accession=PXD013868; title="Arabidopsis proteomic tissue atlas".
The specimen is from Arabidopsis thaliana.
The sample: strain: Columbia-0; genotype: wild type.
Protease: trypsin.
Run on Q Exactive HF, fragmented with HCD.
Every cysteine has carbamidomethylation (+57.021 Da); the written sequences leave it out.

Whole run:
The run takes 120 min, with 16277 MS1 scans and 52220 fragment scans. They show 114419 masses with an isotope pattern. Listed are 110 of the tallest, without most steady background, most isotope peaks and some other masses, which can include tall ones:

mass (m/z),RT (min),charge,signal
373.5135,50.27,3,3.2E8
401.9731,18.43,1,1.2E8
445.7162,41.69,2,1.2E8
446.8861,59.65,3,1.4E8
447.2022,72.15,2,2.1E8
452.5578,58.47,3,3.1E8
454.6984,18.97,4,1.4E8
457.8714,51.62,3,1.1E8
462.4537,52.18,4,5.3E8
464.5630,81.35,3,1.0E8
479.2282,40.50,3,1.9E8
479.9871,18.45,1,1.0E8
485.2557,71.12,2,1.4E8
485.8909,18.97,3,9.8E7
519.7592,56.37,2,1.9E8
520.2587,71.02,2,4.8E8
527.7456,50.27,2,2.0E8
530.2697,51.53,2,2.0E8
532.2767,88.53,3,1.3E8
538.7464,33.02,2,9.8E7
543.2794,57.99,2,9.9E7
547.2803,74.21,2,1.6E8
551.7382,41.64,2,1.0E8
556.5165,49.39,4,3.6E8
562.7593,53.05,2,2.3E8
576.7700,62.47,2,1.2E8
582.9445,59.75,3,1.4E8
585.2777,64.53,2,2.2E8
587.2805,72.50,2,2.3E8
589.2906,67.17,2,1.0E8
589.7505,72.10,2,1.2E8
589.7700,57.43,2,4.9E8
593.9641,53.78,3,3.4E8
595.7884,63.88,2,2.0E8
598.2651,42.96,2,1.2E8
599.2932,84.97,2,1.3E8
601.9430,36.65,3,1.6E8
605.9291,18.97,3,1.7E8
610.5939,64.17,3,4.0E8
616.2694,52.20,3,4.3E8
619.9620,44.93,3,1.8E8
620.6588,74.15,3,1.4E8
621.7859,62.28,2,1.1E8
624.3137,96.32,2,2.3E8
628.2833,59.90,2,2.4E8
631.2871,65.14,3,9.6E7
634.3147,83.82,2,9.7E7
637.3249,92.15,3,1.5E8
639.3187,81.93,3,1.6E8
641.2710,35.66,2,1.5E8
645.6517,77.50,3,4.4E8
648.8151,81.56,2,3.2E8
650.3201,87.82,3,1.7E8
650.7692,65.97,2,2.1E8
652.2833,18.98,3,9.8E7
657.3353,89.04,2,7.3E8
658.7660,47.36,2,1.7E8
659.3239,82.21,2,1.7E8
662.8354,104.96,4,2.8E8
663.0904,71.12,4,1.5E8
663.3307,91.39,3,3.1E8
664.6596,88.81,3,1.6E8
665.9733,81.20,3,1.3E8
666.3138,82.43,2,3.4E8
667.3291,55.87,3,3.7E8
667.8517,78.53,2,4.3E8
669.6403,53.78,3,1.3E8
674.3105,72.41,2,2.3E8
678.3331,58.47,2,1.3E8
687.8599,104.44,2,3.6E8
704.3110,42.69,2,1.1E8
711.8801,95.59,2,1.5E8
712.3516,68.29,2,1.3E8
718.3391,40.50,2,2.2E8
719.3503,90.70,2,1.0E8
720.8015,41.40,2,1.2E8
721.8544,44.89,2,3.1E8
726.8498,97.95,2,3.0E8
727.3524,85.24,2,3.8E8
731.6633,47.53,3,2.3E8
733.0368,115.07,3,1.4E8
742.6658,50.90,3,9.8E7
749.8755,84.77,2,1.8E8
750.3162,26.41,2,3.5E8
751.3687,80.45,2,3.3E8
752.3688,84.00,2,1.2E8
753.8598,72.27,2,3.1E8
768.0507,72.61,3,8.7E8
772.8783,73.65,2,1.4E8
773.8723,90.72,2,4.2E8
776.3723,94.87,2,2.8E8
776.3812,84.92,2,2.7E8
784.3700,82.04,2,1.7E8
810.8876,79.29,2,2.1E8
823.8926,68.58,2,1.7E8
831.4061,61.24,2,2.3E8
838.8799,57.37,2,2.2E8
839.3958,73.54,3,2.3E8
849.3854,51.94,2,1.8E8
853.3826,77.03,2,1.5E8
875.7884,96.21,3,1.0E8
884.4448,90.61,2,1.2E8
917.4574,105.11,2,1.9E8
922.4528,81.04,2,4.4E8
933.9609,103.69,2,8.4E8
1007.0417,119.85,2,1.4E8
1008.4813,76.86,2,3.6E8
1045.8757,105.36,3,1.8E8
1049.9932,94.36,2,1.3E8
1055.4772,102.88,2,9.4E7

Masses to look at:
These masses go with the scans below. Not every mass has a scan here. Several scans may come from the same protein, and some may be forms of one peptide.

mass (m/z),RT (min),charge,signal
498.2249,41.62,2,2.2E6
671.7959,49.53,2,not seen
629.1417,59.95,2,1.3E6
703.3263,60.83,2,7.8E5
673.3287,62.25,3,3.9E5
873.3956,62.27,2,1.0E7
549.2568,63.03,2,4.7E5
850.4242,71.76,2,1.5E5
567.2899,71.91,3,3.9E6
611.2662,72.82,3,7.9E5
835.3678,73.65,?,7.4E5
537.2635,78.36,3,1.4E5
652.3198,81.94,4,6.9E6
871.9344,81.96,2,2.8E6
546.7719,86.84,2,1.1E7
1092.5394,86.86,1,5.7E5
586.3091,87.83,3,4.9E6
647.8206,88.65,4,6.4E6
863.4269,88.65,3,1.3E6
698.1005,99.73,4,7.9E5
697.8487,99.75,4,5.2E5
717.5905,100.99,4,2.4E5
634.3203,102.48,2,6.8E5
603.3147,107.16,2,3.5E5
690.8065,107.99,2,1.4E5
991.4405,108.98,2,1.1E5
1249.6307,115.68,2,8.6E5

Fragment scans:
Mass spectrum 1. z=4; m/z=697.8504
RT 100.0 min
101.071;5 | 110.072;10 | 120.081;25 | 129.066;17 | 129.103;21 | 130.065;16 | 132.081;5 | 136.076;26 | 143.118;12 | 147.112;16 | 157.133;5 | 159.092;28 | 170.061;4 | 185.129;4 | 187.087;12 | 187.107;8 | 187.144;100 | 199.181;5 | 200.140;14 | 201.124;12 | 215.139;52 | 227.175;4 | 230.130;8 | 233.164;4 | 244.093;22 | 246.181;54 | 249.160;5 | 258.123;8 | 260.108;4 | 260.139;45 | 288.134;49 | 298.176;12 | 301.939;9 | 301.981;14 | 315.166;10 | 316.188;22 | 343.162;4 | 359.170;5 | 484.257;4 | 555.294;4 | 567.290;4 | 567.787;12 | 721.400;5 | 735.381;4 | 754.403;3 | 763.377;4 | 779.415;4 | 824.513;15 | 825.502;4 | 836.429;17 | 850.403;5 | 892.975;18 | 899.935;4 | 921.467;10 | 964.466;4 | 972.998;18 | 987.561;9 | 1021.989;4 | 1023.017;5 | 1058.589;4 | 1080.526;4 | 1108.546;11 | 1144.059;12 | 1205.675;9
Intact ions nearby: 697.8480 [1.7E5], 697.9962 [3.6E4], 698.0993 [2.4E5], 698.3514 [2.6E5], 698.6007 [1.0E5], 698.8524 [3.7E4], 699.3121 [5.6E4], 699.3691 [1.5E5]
Candidate peptides:
- TLTWAGDVCLDDVHFAYPLRPDVK (99%)
Ions assigned: 147.112 -> y1; 246.181 -> y2; 824.513 -> y7; 987.561 -> y8; 1058.589 -> y9; 1205.675 -> y10; 721.400 -> y12++; 836.429 -> y14++; 892.975 -> y15++; 972.998 -> y16++; 1108.546 -> y19++; 1144.059 -> y20++; 215.139 -> b2; 316.188 -> b3; 129.103 -> y1-H2O; 964.466 -> y16-NH3++; 298.176 -> b3-H2O; 484.257 -> b4-H2O; 555.294 -> b5-H2O; 187.144 -> a2; 101.071 -> internal-AG-CO; 129.066 -> internal-AG; 230.130 -> internal-WA-CO; 244.093 -> internal-AGD; 258.123 -> internal-WA; 260.108 -> internal-VC; 260.139 -> internal-TW-CO; 288.134 -> internal-TW; 343.162 -> internal-AGDV; 359.170 -> internal-TWA; 110.072 -> immonium H; 120.081 -> immonium F; 136.076 -> immonium Y; 159.092 -> immonium W

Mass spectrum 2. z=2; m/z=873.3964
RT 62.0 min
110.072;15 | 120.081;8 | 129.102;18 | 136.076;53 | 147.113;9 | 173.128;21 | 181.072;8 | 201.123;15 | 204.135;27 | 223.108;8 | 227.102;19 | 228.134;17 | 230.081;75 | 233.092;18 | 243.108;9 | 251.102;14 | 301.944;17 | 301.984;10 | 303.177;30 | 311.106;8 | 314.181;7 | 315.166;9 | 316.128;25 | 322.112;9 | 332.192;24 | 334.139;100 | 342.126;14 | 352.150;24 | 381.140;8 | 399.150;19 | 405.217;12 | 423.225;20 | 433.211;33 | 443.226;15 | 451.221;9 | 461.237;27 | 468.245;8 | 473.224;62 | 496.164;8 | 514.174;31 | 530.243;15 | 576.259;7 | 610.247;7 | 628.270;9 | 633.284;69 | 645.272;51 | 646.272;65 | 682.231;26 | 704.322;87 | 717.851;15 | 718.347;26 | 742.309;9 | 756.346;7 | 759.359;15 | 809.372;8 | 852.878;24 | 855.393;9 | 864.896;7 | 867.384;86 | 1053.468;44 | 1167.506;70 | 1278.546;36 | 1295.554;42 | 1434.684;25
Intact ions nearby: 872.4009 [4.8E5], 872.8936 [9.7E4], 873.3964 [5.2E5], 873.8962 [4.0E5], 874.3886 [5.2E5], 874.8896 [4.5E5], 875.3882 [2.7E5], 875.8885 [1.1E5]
Candidate peptides:
- YSTVQNWYAGDEQGK (99%)
Ions assigned: 147.113 -> y1; 204.135 -> y2; 332.192 -> y3; 461.237 -> y4; 576.259 -> y5; 633.284 -> y6; 704.322 -> y7; 867.384 -> y8; 1053.468 -> y9; 1167.506 -> y10; 1295.554 -> y11; 251.102 -> b2; 352.150 -> b3; 451.221 -> b4; 129.102 -> y1-H2O; 314.181 -> y3-H2O; 315.166 -> y3-NH3; 443.226 -> y4-H2O; 1278.546 -> y11-NH3; 233.092 -> b2-H2O; 334.139 -> b3-H2O; 433.211 -> b4-H2O; 223.108 -> a2; 423.225 -> a4; 173.128 -> internal-TV-CO; 201.123 -> internal-TV; 228.134 -> internal-VQ; 243.108 -> internal-QN; 136.076 -> immonium Y

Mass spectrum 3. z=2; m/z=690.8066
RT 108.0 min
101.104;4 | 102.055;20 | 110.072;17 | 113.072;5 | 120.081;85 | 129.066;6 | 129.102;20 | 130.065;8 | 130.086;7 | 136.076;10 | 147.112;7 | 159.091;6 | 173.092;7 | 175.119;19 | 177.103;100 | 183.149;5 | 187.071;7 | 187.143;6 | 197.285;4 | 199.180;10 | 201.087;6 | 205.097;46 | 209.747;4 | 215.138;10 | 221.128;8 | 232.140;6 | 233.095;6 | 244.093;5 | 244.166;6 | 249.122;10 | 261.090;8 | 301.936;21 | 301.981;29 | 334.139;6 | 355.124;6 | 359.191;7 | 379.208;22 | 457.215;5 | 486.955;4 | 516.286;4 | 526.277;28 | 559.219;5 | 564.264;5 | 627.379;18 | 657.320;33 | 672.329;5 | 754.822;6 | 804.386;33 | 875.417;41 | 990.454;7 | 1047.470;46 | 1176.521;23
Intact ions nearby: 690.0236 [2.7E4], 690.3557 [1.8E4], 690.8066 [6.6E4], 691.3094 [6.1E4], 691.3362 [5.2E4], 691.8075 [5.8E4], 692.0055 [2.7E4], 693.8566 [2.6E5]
Candidate peptides:
- GFEGDAFMFFGR (99%)
Ions assigned: 175.119 -> y1; 232.140 -> y2; 379.208 -> y3; 526.277 -> y4; 657.320 -> y5; 804.386 -> y6; 875.417 -> y7; 990.454 -> y8; 1047.470 -> y9; 1176.521 -> y10; 205.097 -> b2; 334.139 -> b3; 559.219 -> b6-H2O; 177.103 -> a2; 187.071 -> internal-EG; 244.093 -> internal-GDA; 102.055 -> immonium E; 120.081 -> immonium F

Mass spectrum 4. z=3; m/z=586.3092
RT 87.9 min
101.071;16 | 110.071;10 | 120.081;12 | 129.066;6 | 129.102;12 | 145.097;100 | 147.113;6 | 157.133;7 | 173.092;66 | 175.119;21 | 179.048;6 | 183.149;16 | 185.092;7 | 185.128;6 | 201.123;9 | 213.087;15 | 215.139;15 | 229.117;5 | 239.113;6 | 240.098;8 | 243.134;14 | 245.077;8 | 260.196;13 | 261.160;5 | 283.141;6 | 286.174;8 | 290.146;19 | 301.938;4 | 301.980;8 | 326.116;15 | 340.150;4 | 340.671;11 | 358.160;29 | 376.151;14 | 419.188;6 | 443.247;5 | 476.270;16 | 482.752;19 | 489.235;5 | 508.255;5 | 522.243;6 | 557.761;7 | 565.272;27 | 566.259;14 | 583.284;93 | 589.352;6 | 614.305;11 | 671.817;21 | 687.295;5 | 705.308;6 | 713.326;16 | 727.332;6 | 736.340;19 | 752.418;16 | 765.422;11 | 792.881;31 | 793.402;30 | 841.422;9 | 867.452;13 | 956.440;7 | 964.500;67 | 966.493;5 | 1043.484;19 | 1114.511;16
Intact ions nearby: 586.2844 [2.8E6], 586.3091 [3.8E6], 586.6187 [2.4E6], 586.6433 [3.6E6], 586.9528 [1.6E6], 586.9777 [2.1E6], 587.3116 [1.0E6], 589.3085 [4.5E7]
Candidate peptides:
- HTSLSGPIPDYISELK (99%)
Ions assigned: 147.113 -> y1; 260.196 -> y2; 476.270 -> y4; 589.352 -> y5; 752.418 -> y6; 867.452 -> y7; 964.500 -> y8; 482.752 -> y8++; 239.113 -> b2; 583.284 -> b6; 340.671 -> b7++; 129.102 -> y1-H2O; 286.174 -> y5-H2O++; 508.255 -> b5-H2O; 565.272 -> b6-H2O; 283.141 -> b6-H2O++; 376.151 -> internal-PDY; 443.247 -> internal-ISEL; 489.235 -> internal-IPDY; 705.308 -> internal-PDYISE; 110.071 -> immonium H
Another precursor seems to contribute: TALEDLASDKFFEDR/3 at m/z 586.28, with 173.092 -> b2; 175.119 -> y1; 290.146 -> y2; 419.188 -> y3; 566.259 -> y4; 713.326 -> y5; 841.422 -> y6; 956.440 -> y7; 1043.484 -> y8; 1114.511 -> y9

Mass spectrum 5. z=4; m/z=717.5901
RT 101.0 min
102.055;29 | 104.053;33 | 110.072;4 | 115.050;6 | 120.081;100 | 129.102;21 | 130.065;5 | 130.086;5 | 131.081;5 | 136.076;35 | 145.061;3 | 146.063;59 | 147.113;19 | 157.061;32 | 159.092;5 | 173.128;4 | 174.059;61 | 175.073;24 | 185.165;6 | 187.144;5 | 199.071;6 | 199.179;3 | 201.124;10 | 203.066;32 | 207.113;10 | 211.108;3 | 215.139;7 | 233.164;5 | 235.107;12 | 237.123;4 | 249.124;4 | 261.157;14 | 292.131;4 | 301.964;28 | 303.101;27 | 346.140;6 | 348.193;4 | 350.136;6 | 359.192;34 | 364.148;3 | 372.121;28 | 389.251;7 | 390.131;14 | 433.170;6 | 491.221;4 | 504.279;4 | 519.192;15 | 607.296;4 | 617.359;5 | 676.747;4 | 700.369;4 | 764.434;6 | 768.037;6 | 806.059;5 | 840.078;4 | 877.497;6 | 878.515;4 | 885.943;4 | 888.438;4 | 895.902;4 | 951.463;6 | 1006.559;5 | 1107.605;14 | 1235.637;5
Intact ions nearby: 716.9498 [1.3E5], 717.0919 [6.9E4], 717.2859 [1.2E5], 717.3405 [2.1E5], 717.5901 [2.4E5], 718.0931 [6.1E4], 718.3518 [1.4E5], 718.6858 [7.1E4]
Candidate peptides:
- SDFTICHYAGDVTYQTELFLDKNK via the M+2 peak (95%)
Ions assigned: 147.113 -> y1; 261.157 -> y2; 131.081 -> y2++; 389.251 -> y3; 504.279 -> y4; 617.359 -> y5; 764.434 -> y6; 877.497 -> y7; 1006.559 -> y8; 1107.605 -> y9; 885.943 -> y15++; 768.037 -> y19+++; 888.438 -> y22+++; 203.066 -> b2; 350.136 -> b3; 129.102 -> y1-H2O; 130.086 -> y1-NH3; 433.170 -> b4-H2O; 175.073 -> a2; 292.131 -> internal-YAG; 346.140 -> internal-DFT-H2O; 364.148 -> internal-DFT; 102.055 -> immonium E; 110.072 -> immonium H; 120.081 -> immonium F; 136.076 -> immonium Y

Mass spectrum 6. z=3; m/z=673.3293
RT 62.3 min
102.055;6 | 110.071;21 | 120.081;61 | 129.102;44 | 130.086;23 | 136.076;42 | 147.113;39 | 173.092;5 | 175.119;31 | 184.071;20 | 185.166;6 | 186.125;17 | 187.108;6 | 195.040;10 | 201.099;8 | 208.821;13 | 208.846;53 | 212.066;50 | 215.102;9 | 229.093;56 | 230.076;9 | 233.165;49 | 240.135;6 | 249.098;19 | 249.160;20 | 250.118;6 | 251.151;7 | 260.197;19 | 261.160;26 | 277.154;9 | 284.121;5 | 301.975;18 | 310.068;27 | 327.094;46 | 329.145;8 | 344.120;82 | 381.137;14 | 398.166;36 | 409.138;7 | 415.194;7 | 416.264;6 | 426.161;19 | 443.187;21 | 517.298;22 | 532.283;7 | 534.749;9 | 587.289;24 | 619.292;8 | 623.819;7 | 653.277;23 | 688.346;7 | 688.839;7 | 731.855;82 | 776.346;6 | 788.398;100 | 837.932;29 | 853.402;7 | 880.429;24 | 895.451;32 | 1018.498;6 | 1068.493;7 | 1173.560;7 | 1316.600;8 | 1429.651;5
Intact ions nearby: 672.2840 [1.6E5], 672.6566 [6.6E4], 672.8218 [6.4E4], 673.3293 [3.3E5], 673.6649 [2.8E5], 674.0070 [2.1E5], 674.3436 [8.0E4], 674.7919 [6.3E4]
Candidate peptides:
- NNDVISEEVTERDEGALK (99%)
Ions assigned: 147.113 -> y1; 260.197 -> y2; 517.298 -> y5; 623.819 -> y11++; 731.855 -> y13++; 788.398 -> y14++; 837.932 -> y15++; 895.451 -> y16++; 229.093 -> b2; 344.120 -> b3; 443.187 -> b4; 129.102 -> y1-H2O; 130.086 -> y1-NH3; 212.066 -> b2-NH3; 327.094 -> b3-NH3; 426.161 -> b4-NH3; 201.099 -> a2; 415.194 -> a4; 187.108 -> internal-DV-CO; 215.102 -> internal-DV; 230.076 -> internal-ND; 329.145 -> internal-NDV; 102.055 -> immonium E

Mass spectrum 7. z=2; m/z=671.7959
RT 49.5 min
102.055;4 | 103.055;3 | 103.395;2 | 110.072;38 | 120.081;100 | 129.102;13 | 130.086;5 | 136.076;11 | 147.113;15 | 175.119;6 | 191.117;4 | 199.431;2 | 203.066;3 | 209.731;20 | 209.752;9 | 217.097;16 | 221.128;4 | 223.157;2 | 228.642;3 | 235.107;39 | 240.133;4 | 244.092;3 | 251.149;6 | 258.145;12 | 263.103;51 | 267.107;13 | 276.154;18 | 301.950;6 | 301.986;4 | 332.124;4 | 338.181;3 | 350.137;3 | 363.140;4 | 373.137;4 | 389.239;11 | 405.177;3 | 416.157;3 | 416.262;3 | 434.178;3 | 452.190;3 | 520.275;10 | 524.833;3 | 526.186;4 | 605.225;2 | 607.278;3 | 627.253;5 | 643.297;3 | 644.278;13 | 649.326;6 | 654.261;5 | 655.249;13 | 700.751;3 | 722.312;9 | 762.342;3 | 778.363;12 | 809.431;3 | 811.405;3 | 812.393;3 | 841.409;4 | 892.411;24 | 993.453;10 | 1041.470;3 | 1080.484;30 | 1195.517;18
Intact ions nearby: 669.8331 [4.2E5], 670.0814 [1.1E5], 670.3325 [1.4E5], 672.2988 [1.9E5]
Candidate peptides:
- FDSTNEEMIEK (99%)
Ions assigned: 147.113 -> y1; 276.154 -> y2; 389.239 -> y3; 520.275 -> y4; 649.326 -> y5; 778.363 -> y6; 892.411 -> y7; 993.453 -> y8; 1080.484 -> y9; 1195.517 -> y10; 263.103 -> b2; 350.137 -> b3; 129.102 -> y1-H2O; 130.086 -> y1-NH3; 258.145 -> y2-H2O; 332.124 -> b3-H2O; 235.107 -> a2; 203.066 -> internal-DS; 244.092 -> internal-NE; 373.137 -> internal-NEE; 102.055 -> immonium E; 120.081 -> immonium F

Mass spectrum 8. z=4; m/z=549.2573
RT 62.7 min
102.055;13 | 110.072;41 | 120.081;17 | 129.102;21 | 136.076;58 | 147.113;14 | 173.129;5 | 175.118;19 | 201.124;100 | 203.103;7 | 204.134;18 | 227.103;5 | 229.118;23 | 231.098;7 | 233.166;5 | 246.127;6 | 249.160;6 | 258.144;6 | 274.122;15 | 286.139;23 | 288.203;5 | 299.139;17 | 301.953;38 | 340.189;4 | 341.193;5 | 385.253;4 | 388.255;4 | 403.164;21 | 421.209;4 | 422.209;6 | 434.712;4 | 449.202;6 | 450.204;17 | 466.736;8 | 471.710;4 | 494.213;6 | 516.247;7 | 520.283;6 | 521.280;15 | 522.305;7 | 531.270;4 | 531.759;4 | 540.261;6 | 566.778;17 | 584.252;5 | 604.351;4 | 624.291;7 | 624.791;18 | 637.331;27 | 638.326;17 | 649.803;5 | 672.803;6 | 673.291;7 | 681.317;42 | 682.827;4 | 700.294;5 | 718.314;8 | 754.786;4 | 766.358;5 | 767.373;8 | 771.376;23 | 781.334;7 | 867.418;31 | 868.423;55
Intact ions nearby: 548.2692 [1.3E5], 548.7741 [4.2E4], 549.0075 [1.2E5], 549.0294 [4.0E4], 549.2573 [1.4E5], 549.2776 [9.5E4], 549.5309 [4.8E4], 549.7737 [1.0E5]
Candidate peptides:
- CLELDSINDAEEYHATRR via the M+2 peak (99%)
Ions assigned: 175.118 -> y1; 466.736 -> y7++; 566.778 -> y9++; 624.291 -> y10++; 681.317 -> y11++; 274.122 -> b2; 403.164 -> b3; 516.247 -> b4; 718.314 -> b6; 672.803 -> y11-NH3++; 700.294 -> b6-H2O; 246.127 -> a2; 102.055 -> immonium E; 110.072 -> immonium H; 136.076 -> immonium Y; 624.791 -> y10++ isotope

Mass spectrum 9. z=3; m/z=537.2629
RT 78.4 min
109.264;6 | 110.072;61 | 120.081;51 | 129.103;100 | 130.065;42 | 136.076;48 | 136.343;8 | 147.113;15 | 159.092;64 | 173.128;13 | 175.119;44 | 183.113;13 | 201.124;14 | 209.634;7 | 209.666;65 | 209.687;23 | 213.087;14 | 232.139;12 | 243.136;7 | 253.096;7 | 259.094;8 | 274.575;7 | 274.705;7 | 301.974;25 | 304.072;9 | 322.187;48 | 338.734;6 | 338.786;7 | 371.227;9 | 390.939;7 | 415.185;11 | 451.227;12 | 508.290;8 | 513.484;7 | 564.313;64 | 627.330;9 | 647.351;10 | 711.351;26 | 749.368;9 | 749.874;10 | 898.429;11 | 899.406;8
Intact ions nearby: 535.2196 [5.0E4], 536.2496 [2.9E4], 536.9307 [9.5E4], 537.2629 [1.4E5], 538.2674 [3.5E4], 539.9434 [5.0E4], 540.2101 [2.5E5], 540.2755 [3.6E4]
Candidate peptides:
- LKEEPDWM[Oxidation]LEFR via the M+1 peak (99%)
Ions assigned: 175.119 -> y1; 322.187 -> y2; 451.227 -> y3; 564.313 -> y4; 711.351 -> y5; 371.227 -> b3; 898.429 -> b7; 647.351 -> y5-CH4SO; 120.081 -> immonium F; 159.092 -> immonium W

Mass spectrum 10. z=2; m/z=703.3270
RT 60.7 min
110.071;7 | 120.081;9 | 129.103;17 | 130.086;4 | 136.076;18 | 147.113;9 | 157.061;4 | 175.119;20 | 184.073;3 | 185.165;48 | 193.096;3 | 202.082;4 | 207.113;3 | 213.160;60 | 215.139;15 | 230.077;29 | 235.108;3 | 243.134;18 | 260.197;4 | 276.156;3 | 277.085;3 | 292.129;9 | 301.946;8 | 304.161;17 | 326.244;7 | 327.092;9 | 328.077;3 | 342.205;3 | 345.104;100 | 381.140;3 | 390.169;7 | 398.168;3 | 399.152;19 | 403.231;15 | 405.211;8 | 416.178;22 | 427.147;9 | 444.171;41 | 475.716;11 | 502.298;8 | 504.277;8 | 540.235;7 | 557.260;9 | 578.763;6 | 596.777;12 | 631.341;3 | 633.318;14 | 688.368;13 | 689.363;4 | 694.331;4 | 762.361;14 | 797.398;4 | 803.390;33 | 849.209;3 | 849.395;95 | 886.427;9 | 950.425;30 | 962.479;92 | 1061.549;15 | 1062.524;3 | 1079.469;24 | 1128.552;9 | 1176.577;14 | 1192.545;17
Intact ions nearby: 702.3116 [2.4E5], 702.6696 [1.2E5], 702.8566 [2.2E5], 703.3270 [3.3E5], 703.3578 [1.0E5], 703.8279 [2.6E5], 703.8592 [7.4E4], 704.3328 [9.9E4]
Candidate peptides:
- NN[Deamidated]DVISEEVTER (90%)
- N[Deamidated]NDVISEEVTER (10%)
Ions assigned, taking the likeliest candidate: 175.119 -> y1; 304.161 -> y2; 405.211 -> y3; 504.277 -> y4; 633.318 -> y5; 762.361 -> y6; 849.395 -> y7; 962.479 -> y8; 1061.549 -> y9; 1176.577 -> y10; 230.077 -> b2; 345.104 -> b3; 444.171 -> b4; 557.260 -> b5; 327.092 -> b3-H2O; 328.077 -> b3-NH3; 427.147 -> b4-NH3; 540.235 -> b5-NH3; 202.082 -> a2; 416.178 -> a4; 185.165 -> internal-VI-CO; 213.160 -> internal-VI

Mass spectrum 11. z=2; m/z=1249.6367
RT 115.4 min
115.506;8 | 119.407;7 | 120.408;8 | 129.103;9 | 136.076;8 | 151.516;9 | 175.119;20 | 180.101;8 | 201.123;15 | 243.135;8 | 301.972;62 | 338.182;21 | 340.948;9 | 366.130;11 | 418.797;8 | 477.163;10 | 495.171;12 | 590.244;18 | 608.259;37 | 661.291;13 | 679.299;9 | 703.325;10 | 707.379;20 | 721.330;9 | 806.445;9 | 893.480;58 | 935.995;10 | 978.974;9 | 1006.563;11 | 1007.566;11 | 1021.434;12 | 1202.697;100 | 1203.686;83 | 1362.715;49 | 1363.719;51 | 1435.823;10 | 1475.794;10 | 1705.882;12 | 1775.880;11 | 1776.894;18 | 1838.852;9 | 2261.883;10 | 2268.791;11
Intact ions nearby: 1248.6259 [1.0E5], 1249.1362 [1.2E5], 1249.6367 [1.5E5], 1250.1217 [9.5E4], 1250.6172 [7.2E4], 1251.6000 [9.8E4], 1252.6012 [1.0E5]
Candidate peptides:
- ISYDEIANDLCPVLSVQQLYR via the M+2 peak (95%)
- ISYDEIAN[Deamidated]DLCPVLSVQQLYR via the M+1 peak (5%)
Ions assigned, taking the likeliest candidate: 175.119 -> y1; 338.182 -> y2; 707.379 -> y5; 806.445 -> y6; 893.480 -> y7; 1006.563 -> y8; 1202.697 -> y10; 1362.715 -> y11; 1475.794 -> y12; 1775.880 -> y15; 201.123 -> b2; 608.259 -> b5; 721.330 -> b6; 1021.434 -> b9; 935.995 -> y16-H2O++; 590.244 -> b5-H2O; 703.325 -> b6-H2O; 243.135 -> internal-EI; 366.130 -> internal-SYD; 495.171 -> internal-SYDE; 136.076 -> immonium Y; 1007.566 -> y8 isotope; 1363.719 -> y11 isotope; 1776.894 -> y15 isotope

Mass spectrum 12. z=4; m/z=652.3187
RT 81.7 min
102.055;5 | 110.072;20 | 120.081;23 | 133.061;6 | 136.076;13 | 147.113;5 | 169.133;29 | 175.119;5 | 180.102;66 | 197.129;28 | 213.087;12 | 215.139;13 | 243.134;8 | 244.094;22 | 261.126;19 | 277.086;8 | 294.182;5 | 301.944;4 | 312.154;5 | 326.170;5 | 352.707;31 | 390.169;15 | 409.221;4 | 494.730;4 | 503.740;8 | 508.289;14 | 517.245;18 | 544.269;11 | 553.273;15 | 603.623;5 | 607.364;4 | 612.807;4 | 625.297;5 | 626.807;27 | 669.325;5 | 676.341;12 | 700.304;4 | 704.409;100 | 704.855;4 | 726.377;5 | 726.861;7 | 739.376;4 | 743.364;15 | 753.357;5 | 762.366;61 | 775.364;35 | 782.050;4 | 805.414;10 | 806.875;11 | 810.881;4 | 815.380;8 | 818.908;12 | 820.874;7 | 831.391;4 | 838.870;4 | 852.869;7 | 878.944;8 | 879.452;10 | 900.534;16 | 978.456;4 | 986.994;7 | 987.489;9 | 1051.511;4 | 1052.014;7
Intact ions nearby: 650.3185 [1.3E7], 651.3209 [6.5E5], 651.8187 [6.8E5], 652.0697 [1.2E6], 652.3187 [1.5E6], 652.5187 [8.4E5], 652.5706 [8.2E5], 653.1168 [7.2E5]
Candidate peptides:
- LM[Oxidation]ELESEFSAHNYHPVPVVFSR via the M+2 peak (99%)
Ions assigned: 175.119 -> y1; 409.221 -> y3; 508.289 -> y4; 704.409 -> y6; 352.707 -> y6++; 900.534 -> y8; 726.377 -> y12++; 805.414 -> y14++; 878.944 -> y15++; 986.994 -> y17++; 1051.511 -> y18++; 782.050 -> y20+++; 261.126 -> b2; 390.169 -> b3; 852.869 -> b14++; 197.129 -> b2-CH4SO; 326.170 -> b3-CH4SO; 294.182 -> internal-PVP; 102.055 -> immonium E; 110.072 -> immonium H; 120.081 -> immonium F; 136.076 -> immonium Y; 879.452 -> y15++ isotope; 987.489 -> y17++ isotope; 1052.014 -> y18++ isotope

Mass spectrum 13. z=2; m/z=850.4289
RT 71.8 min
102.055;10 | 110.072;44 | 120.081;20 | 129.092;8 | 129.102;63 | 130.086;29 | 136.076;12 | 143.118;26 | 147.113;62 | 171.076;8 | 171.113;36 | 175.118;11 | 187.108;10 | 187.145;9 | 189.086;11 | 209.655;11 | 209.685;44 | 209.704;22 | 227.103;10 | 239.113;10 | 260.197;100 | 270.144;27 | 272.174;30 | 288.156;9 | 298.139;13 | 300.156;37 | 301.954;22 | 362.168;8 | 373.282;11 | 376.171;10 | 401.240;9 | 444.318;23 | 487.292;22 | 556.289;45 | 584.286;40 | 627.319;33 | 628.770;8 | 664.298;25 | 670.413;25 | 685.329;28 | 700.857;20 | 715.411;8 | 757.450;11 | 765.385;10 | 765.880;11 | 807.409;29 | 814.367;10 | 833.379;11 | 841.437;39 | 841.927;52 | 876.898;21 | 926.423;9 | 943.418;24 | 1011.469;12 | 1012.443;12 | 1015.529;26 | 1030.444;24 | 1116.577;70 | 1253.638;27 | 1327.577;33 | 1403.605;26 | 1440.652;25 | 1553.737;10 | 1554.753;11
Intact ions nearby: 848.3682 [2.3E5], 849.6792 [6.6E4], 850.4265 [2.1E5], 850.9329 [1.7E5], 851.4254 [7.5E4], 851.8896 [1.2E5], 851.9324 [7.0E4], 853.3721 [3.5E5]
Candidate peptides:
- GIEFHTEESPEAIIK (99%)
Ions assigned: 147.113 -> y1; 260.197 -> y2; 373.282 -> y3; 444.318 -> y4; 670.413 -> y6; 757.450 -> y7; 1015.529 -> y9; 1116.577 -> y10; 1253.638 -> y11; 627.319 -> y11++; 700.857 -> y12++; 765.385 -> y13++; 171.113 -> b2; 300.156 -> b3; 584.286 -> b5; 685.329 -> b6; 814.367 -> b7; 943.418 -> b8; 1030.444 -> b9; 628.770 -> b11++; 1327.577 -> b12; 664.298 -> b12++; 1440.652 -> b13; 1553.737 -> b14; 129.102 -> y1-H2O; 130.086 -> y1-NH3; 1012.443 -> b9-H2O; 143.118 -> a2; 556.289 -> a5; 841.437 -> p-H2O++; 841.927 -> p-NH3++; 227.103 -> internal-PE; 239.113 -> internal-HT; 298.139 -> internal-PEA; 102.055 -> immonium E; 110.072 -> immonium H; 120.081 -> immonium F; 1554.753 -> b14 isotope

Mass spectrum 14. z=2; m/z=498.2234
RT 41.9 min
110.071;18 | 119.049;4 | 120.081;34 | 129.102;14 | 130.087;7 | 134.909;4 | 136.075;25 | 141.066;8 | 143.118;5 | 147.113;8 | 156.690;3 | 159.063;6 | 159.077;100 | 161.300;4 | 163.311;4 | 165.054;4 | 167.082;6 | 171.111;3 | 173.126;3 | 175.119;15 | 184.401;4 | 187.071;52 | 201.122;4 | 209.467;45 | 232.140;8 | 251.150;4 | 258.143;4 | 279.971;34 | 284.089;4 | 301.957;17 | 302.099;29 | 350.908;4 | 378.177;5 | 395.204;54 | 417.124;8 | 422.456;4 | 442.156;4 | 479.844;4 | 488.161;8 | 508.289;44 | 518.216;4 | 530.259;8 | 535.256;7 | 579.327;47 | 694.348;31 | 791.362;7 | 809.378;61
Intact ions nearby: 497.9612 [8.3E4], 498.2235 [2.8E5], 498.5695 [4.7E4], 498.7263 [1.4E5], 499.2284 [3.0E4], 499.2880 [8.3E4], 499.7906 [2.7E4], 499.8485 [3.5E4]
Candidate peptides:
- DADDAIYGR (99%)
Ions assigned: 175.119 -> y1; 232.140 -> y2; 395.204 -> y3; 508.289 -> y4; 579.327 -> y5; 694.348 -> y6; 809.378 -> y7; 187.071 -> b2; 302.099 -> b3; 417.124 -> b4; 488.161 -> b5; 378.177 -> y3-NH3; 791.362 -> y7-H2O; 284.089 -> b3-H2O; 159.077 -> a2; 136.075 -> immonium Y

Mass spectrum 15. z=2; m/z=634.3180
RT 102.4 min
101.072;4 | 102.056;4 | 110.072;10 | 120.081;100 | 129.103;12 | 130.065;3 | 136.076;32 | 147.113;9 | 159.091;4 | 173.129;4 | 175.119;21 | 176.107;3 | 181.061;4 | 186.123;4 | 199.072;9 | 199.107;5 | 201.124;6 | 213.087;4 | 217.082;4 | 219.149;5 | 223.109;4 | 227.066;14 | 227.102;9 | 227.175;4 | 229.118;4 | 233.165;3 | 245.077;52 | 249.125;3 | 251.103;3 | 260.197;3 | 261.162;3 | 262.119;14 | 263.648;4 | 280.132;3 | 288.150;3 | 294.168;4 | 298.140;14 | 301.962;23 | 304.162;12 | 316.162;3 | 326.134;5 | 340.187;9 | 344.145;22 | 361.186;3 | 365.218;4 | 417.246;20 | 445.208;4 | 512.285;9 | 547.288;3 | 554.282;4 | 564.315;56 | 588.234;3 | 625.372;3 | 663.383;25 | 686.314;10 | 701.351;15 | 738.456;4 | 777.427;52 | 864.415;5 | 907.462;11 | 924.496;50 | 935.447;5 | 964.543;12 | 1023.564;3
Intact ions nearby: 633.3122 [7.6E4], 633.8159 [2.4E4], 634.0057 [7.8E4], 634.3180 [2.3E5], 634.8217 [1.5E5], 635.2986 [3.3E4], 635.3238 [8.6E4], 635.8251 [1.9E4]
Candidate peptides:
- EDVFNVFLER (99%)
Ions assigned: 175.119 -> y1; 304.162 -> y2; 417.246 -> y3; 564.315 -> y4; 663.383 -> y5; 777.427 -> y6; 924.496 -> y7; 1023.564 -> y8; 512.285 -> y8++; 245.077 -> b2; 344.145 -> b3; 547.288 -> y4-NH3; 907.462 -> y7-NH3; 227.066 -> b2-H2O; 326.134 -> b3-H2O; 588.234 -> b5-NH3; 686.314 -> b6-H2O; 102.056 -> a1; 217.082 -> a2; 233.165 -> internal-FL-CO; 261.162 -> internal-FL; 262.119 -> internal-FN; 361.186 -> internal-VFN; 120.081 -> immonium F

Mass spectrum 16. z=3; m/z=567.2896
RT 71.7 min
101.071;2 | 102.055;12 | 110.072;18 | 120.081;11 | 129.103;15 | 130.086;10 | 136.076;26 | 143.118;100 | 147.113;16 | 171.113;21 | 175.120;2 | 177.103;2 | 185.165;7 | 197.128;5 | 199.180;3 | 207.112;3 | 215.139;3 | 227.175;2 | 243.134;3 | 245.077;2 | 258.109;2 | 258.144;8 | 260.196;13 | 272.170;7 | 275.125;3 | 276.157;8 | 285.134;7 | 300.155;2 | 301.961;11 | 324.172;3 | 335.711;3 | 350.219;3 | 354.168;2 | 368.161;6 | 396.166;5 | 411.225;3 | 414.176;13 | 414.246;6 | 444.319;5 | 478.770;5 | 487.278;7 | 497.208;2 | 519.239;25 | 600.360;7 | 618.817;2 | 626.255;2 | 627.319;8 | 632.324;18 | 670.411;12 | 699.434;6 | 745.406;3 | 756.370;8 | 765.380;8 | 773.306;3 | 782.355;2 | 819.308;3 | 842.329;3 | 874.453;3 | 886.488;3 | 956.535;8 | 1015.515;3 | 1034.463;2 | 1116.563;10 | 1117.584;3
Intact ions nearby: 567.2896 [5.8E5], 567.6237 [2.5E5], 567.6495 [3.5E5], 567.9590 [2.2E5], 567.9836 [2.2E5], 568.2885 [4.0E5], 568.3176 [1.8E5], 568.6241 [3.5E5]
The same neutral mass as scan 13, in a different charge state and at about the same time. Shared peaks include that scan's b3, y1, y2, y4, y6, y10, y11++ and y13++.
Candidate peptides:
- GIEFHTEESPEAIIK (99%)
Ions assigned: 147.113 -> y1; 260.196 -> y2; 444.319 -> y4; 670.411 -> y6; 335.711 -> y6++; 886.488 -> y8; 1116.563 -> y10; 627.319 -> y11++; 765.380 -> y13++; 171.113 -> b2; 300.155 -> b3; 129.103 -> y1-H2O; 130.086 -> y1-NH3; 618.817 -> y11-NH3++; 756.370 -> y13-H2O++; 143.118 -> a2; 199.180 -> internal-II-CO; 215.139 -> internal-IE-CO; 227.175 -> internal-II; 243.134 -> internal-IE; 285.134 -> internal-FH; 396.166 -> internal-EFH-H2O; 411.225 -> internal-PEAI; 414.176 -> internal-EFH; 102.055 -> immonium E; 110.072 -> immonium H; 120.081 -> immonium F
Another precursor seems to contribute: IVHHIVQELLGADEK/3 at m/z 567.65, with 276.157 -> y2; 350.219 -> b3; 487.278 -> b4; 519.239 -> y5; 600.360 -> b5; 632.324 -> y6; 699.434 -> b6; 745.406 -> y7; 874.453 -> y8; 956.535 -> b8

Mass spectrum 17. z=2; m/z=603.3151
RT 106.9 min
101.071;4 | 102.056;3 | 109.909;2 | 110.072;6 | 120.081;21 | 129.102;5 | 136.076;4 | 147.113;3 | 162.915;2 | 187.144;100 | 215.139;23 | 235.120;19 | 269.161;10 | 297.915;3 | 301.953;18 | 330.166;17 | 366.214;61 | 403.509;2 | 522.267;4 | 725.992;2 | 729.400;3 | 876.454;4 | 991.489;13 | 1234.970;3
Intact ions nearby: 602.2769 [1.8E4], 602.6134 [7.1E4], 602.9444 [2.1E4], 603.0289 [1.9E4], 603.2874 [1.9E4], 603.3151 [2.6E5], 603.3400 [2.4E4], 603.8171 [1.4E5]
Candidate peptides:
- TLDFSYLPHL (99%)
Ions assigned: 269.161 -> y2; 366.214 -> y3; 729.400 -> y6; 876.454 -> y7; 991.489 -> y8; 215.139 -> b2; 330.166 -> b3; 187.144 -> a2; 235.120 -> internal-PH; 110.072 -> immonium H; 120.081 -> immonium F; 136.076 -> immonium Y

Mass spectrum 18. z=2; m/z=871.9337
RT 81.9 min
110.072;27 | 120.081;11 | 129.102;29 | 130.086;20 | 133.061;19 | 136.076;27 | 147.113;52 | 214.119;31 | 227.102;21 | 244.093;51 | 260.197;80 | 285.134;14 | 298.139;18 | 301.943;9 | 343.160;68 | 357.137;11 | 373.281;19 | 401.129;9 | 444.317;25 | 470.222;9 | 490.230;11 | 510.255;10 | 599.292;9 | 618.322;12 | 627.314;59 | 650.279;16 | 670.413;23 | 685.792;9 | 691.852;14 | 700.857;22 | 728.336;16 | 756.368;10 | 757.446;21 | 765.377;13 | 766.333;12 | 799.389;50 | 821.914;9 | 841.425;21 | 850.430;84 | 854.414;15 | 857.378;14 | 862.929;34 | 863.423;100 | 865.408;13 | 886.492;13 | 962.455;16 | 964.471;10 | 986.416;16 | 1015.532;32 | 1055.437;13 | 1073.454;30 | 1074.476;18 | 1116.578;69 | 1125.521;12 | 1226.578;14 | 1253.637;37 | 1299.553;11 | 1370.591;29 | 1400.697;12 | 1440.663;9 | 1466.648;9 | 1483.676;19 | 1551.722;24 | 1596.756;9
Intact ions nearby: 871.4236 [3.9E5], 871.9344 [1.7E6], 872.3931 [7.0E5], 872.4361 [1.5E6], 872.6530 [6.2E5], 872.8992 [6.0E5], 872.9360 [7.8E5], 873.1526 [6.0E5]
Against scan 16, the neutral mass is about 43.01 Da heavier. The peaks in common include scan 16's y1, y2, y4, y6, y8, y10 and y13++. Moved by the same mass: scan 16's b2 to 214.119, b3 to 343.160.
Candidate peptides:
- [Carbamyl]-GIEFHTEESPEAIIK (65%)
- something unlisted (35%)
Ions assigned: 147.113 -> y1; 260.197 -> y2; 373.281 -> y3; 444.317 -> y4; 670.413 -> y6; 757.446 -> y7; 886.492 -> y8; 1015.532 -> y9; 1116.578 -> y10; 1253.637 -> y11; 1400.697 -> y12; 700.857 -> y12++; 765.377 -> y13++; 821.914 -> y14++; 214.119 -> b2; 343.160 -> b3; 490.230 -> b4; 728.336 -> b6; 857.378 -> b7; 986.416 -> b8; 1073.454 -> b9; 1299.553 -> b11; 650.279 -> b11++; 1370.591 -> b12; 685.792 -> b12++; 1483.676 -> b13; 1596.756 -> b14; 129.102 -> y1-H2O; 130.086 -> y1-NH3; 618.322 -> y11-H2O++; 691.852 -> y12-H2O++; 756.368 -> y13-H2O++; 1055.437 -> b9-H2O; 862.929 -> p-H2O++; 863.423 -> p-NH3++; 227.102 -> internal-PE; 285.134 -> internal-FH; 298.139 -> internal-PEA; 110.072 -> immonium H; 120.081 -> immonium F

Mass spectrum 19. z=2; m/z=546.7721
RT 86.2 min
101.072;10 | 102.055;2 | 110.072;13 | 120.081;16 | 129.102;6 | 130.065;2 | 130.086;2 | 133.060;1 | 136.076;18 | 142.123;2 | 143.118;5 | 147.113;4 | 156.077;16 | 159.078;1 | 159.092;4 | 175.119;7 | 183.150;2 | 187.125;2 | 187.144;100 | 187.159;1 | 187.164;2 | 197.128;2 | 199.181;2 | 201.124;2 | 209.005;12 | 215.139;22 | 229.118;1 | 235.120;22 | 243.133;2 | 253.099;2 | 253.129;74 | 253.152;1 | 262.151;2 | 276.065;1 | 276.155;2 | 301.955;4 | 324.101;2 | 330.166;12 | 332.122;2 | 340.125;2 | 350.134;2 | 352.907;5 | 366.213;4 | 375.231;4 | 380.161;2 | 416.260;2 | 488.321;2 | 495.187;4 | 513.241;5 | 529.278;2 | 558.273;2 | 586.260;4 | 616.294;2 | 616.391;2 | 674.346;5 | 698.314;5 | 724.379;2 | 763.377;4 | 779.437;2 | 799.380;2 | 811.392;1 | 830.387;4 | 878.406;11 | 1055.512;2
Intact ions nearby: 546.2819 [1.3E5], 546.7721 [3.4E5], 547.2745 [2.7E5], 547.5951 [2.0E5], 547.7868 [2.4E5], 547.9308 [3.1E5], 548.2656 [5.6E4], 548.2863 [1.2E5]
Relative to scan 17, the neutral mass is about 113.09 Da lighter. Shared peaks include that scan's b2 and b3. Moved by the same mass: that scan's y2 to 156.077 (y1 here), y3 to 253.129 (y2 here), y7 to 763.377 (y6 here), y8 to 878.406 (y7 here).
Candidate peptides:
- TLDFSYLPH (99%)
Ions assigned: 156.077 -> y1; 253.129 -> y2; 366.213 -> y3; 529.278 -> y4; 763.377 -> y6; 878.406 -> y7; 215.139 -> b2; 330.166 -> b3; 235.120 -> y2-H2O; 197.128 -> b2-H2O; 187.144 -> a2; 201.124 -> internal-LD-CO; 229.118 -> internal-LD; 332.122 -> internal-DFS-H2O; 350.134 -> internal-DFS; 110.072 -> immonium H; 120.081 -> immonium F; 136.076 -> immonium Y

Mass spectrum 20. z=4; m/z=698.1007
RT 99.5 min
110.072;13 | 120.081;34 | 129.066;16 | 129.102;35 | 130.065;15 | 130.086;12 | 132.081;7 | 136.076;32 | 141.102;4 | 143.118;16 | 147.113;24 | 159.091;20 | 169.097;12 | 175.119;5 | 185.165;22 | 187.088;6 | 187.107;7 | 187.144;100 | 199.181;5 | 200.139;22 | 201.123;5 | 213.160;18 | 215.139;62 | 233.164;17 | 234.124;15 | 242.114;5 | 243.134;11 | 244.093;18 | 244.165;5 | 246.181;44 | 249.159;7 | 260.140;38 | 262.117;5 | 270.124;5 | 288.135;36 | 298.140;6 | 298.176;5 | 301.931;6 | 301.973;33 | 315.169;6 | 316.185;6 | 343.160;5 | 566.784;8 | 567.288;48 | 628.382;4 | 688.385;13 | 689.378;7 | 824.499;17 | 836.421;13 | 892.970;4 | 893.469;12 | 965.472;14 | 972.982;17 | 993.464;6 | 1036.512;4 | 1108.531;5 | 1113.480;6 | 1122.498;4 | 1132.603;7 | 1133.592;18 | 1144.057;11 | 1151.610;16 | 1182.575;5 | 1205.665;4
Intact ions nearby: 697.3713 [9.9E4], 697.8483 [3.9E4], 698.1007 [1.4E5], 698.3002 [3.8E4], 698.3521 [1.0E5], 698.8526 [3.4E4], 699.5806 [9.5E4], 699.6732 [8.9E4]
Candidate peptides:
- TLTWAGDVCLDDVHFAYPLRPDVK via the M+1 peak (90%)
Ions assigned: 147.113 -> y1; 246.181 -> y2; 824.499 -> y7; 1205.665 -> y10; 836.421 -> y14++; 892.970 -> y15++; 972.982 -> y16++; 1108.531 -> y19++; 1144.057 -> y20++; 215.139 -> b2; 316.185 -> b3; 129.102 -> y1-H2O; 130.086 -> y1-NH3; 298.176 -> b3-H2O; 187.144 -> a2; 129.066 -> internal-AG; 244.093 -> internal-AGD; 260.140 -> internal-TW-CO; 270.124 -> internal-TW-H2O; 288.135 -> internal-TW; 343.160 -> internal-AGDV; 110.072 -> immonium H; 120.081 -> immonium F; 136.076 -> immonium Y; 159.091 -> immonium W; 893.469 -> y15++ isotope

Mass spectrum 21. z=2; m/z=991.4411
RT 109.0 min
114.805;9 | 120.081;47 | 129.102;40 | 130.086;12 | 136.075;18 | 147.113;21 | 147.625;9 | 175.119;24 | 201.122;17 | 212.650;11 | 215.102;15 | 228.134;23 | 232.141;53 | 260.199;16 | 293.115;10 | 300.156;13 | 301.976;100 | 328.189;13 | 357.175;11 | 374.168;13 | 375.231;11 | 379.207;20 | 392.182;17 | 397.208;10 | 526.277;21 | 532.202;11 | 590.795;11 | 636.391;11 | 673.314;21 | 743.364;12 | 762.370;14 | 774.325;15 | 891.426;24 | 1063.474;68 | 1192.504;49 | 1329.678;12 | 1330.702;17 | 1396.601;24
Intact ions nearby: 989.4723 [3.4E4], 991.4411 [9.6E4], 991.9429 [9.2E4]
Against scan 3, this peptide measures about 601.27 Da heavier. Recurring here: that scan's y1, y2, y3 and y4.
Candidate peptides:
- VDLSGNGFEGDAFM[Oxidation]FFGR (99%)
Ions assigned: 175.119 -> y1; 232.141 -> y2; 379.207 -> y3; 526.277 -> y4; 673.314 -> y5; 891.426 -> y7; 1063.474 -> y9; 1192.504 -> y10; 1396.601 -> y12; 215.102 -> b2; 328.189 -> b3; 397.208 -> b4-H2O; 201.122 -> internal-LS; 120.081 -> immonium F

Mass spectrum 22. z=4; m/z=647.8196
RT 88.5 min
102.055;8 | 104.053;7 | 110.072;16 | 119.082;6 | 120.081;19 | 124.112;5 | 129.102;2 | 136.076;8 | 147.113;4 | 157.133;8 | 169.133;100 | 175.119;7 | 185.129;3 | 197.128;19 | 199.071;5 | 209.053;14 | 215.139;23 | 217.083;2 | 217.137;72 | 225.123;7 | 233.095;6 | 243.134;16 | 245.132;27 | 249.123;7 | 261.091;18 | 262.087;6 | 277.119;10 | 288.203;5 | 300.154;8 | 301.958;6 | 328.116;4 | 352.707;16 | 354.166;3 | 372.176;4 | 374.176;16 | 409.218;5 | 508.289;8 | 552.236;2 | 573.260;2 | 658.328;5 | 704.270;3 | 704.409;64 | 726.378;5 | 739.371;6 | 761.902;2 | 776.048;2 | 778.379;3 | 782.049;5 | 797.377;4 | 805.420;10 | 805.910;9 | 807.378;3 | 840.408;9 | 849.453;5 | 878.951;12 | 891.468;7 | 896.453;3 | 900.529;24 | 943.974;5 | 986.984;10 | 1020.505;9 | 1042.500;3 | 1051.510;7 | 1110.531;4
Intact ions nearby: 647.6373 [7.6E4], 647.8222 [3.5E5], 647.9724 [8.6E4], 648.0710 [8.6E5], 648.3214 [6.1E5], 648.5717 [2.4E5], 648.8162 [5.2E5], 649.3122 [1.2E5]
Candidate peptides:
- LMELESEFSAHNYHPVPVVFSR (99%)
Ions assigned: 175.119 -> y1; 409.218 -> y3; 508.289 -> y4; 704.409 -> y6; 352.707 -> y6++; 900.529 -> y8; 726.378 -> y12++; 761.902 -> y13++; 805.420 -> y14++; 878.951 -> y15++; 986.984 -> y17++; 658.328 -> y17+++; 1051.510 -> y18++; 782.049 -> y20+++; 245.132 -> b2; 374.176 -> b3; 1042.500 -> y18-H2O++; 217.137 -> a2; 169.133 -> internal-PV-CO; 197.128 -> internal-PV; 199.071 -> internal-ES-H2O; 215.139 -> internal-EL-CO; 217.083 -> internal-ES; 225.123 -> internal-EL-H2O; 233.095 -> internal-ME-CO; 243.134 -> internal-EL; 249.123 -> internal-EF-CO; 261.091 -> internal-ME; 277.119 -> internal-EF; 354.166 -> internal-ELE-H2O; 372.176 -> internal-ELE; 102.055 -> immonium E; 104.053 -> immonium M; 110.072 -> immonium H; 120.081 -> immonium F; 136.076 -> immonium Y

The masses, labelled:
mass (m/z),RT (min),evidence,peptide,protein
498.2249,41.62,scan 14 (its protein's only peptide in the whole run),DADDAIYGR,SR30 (or a close relative) (rests on one peptide)
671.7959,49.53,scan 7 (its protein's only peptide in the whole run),FDSTNEEMIEK,hypothetical protein (A0A7G2F0V1) (rests on one peptide)
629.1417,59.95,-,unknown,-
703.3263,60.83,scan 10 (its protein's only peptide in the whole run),NN[Deamidated]DVISEEVTER (site uncertain),NAP1;1 (rests on one peptide)
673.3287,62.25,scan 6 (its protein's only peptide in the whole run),NNDVISEEVTERDEGALK,NAP1;1 (rests on one peptide)
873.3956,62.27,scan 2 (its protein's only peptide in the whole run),YSTVQNWYAGDEQGK,ABCI8 (rests on one peptide)
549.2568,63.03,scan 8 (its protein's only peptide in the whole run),CLELDSINDAEEYHATRR via the M+2 peak,XI-2 (rests on one peptide)
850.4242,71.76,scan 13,GIEFHTEESPEAIIK,EMB2360
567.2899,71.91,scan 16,GIEFHTEESPEAIIK,EMB2360
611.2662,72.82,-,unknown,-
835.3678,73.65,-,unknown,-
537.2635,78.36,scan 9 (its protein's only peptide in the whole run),LKEEPDWM[Oxidation]LEFR via the M+1 peak,ABCI8 (rests on one peptide)
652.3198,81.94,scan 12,LM[Oxidation]ELESEFSAHNYHPVPVVFSR via the M+2 peak,DELTA-OAT
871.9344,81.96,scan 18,[Carbamyl]-GIEFHTEESPEAIIK (uncertain),"EMB2360, if the peptide is right"
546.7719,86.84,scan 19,TLDFSYLPH,FLR1
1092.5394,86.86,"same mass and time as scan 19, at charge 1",TLDFSYLPH,FLR1
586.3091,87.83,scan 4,HTSLSGPIPDYISELK,FLR1
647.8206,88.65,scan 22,LMELESEFSAHNYHPVPVVFSR,DELTA-OAT
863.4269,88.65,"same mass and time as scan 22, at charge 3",LMELESEFSAHNYHPVPVVFSR,DELTA-OAT
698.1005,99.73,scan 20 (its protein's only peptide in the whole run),TLTWAGDVCLDDVHFAYPLRPDVK via the M+1 peak,ABCB28 (rests on one peptide)
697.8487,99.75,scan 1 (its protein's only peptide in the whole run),TLTWAGDVCLDDVHFAYPLRPDVK,ABCB28 (rests on one peptide)
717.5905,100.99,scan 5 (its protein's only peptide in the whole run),SDFTICHYAGDVTYQTELFLDKNK via the M+2 peak,XI-2 (or a close relative) (rests on one peptide)
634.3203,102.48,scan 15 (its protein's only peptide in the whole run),EDVFNVFLER,TAA1 (rests on one peptide)
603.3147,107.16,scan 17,TLDFSYLPHL,FLR1
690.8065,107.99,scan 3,GFEGDAFMFFGR,FLR1
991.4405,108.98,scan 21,VDLSGNGFEGDAFM[Oxidation]FFGR,FLR1
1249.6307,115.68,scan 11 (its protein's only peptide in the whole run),ISYDEIANDLCPVLSVQQLYR via the M+2 peak,XI-2 (rests on one peptide)

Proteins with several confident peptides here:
- Scans 2 and 9: 2 peptides of Iron-sulfur cluster assembly SufBD family protein ABCI8, chloroplastic (ABCI8, Q9ZS97). These scans cover residues 120-131 and 342-356 of its 557 residues.
- Scans 3, 4, 17, 19 and 21: 5 peptides of Leucine-rich repeat protein FLOR 1 (FLR1, Q9LH52). These scans cover residues 94-103, 124-139 and 216-233 of its 325 residues.
- Scans 5, 8 and 11: 3 peptides of Myosin-6 (XI-2, Q9LKB9). These scans cover residues 287-304, 543-566 and 1403-1423 of its 1505 residues. 1 of the peptides could also come from a close relative.
- Scans 6 and 10: 2 peptides of Nucleosome assembly protein 1;1 (NAP1;1, Q9SZI2). These scans cover residues 137-154 of its 372 residues.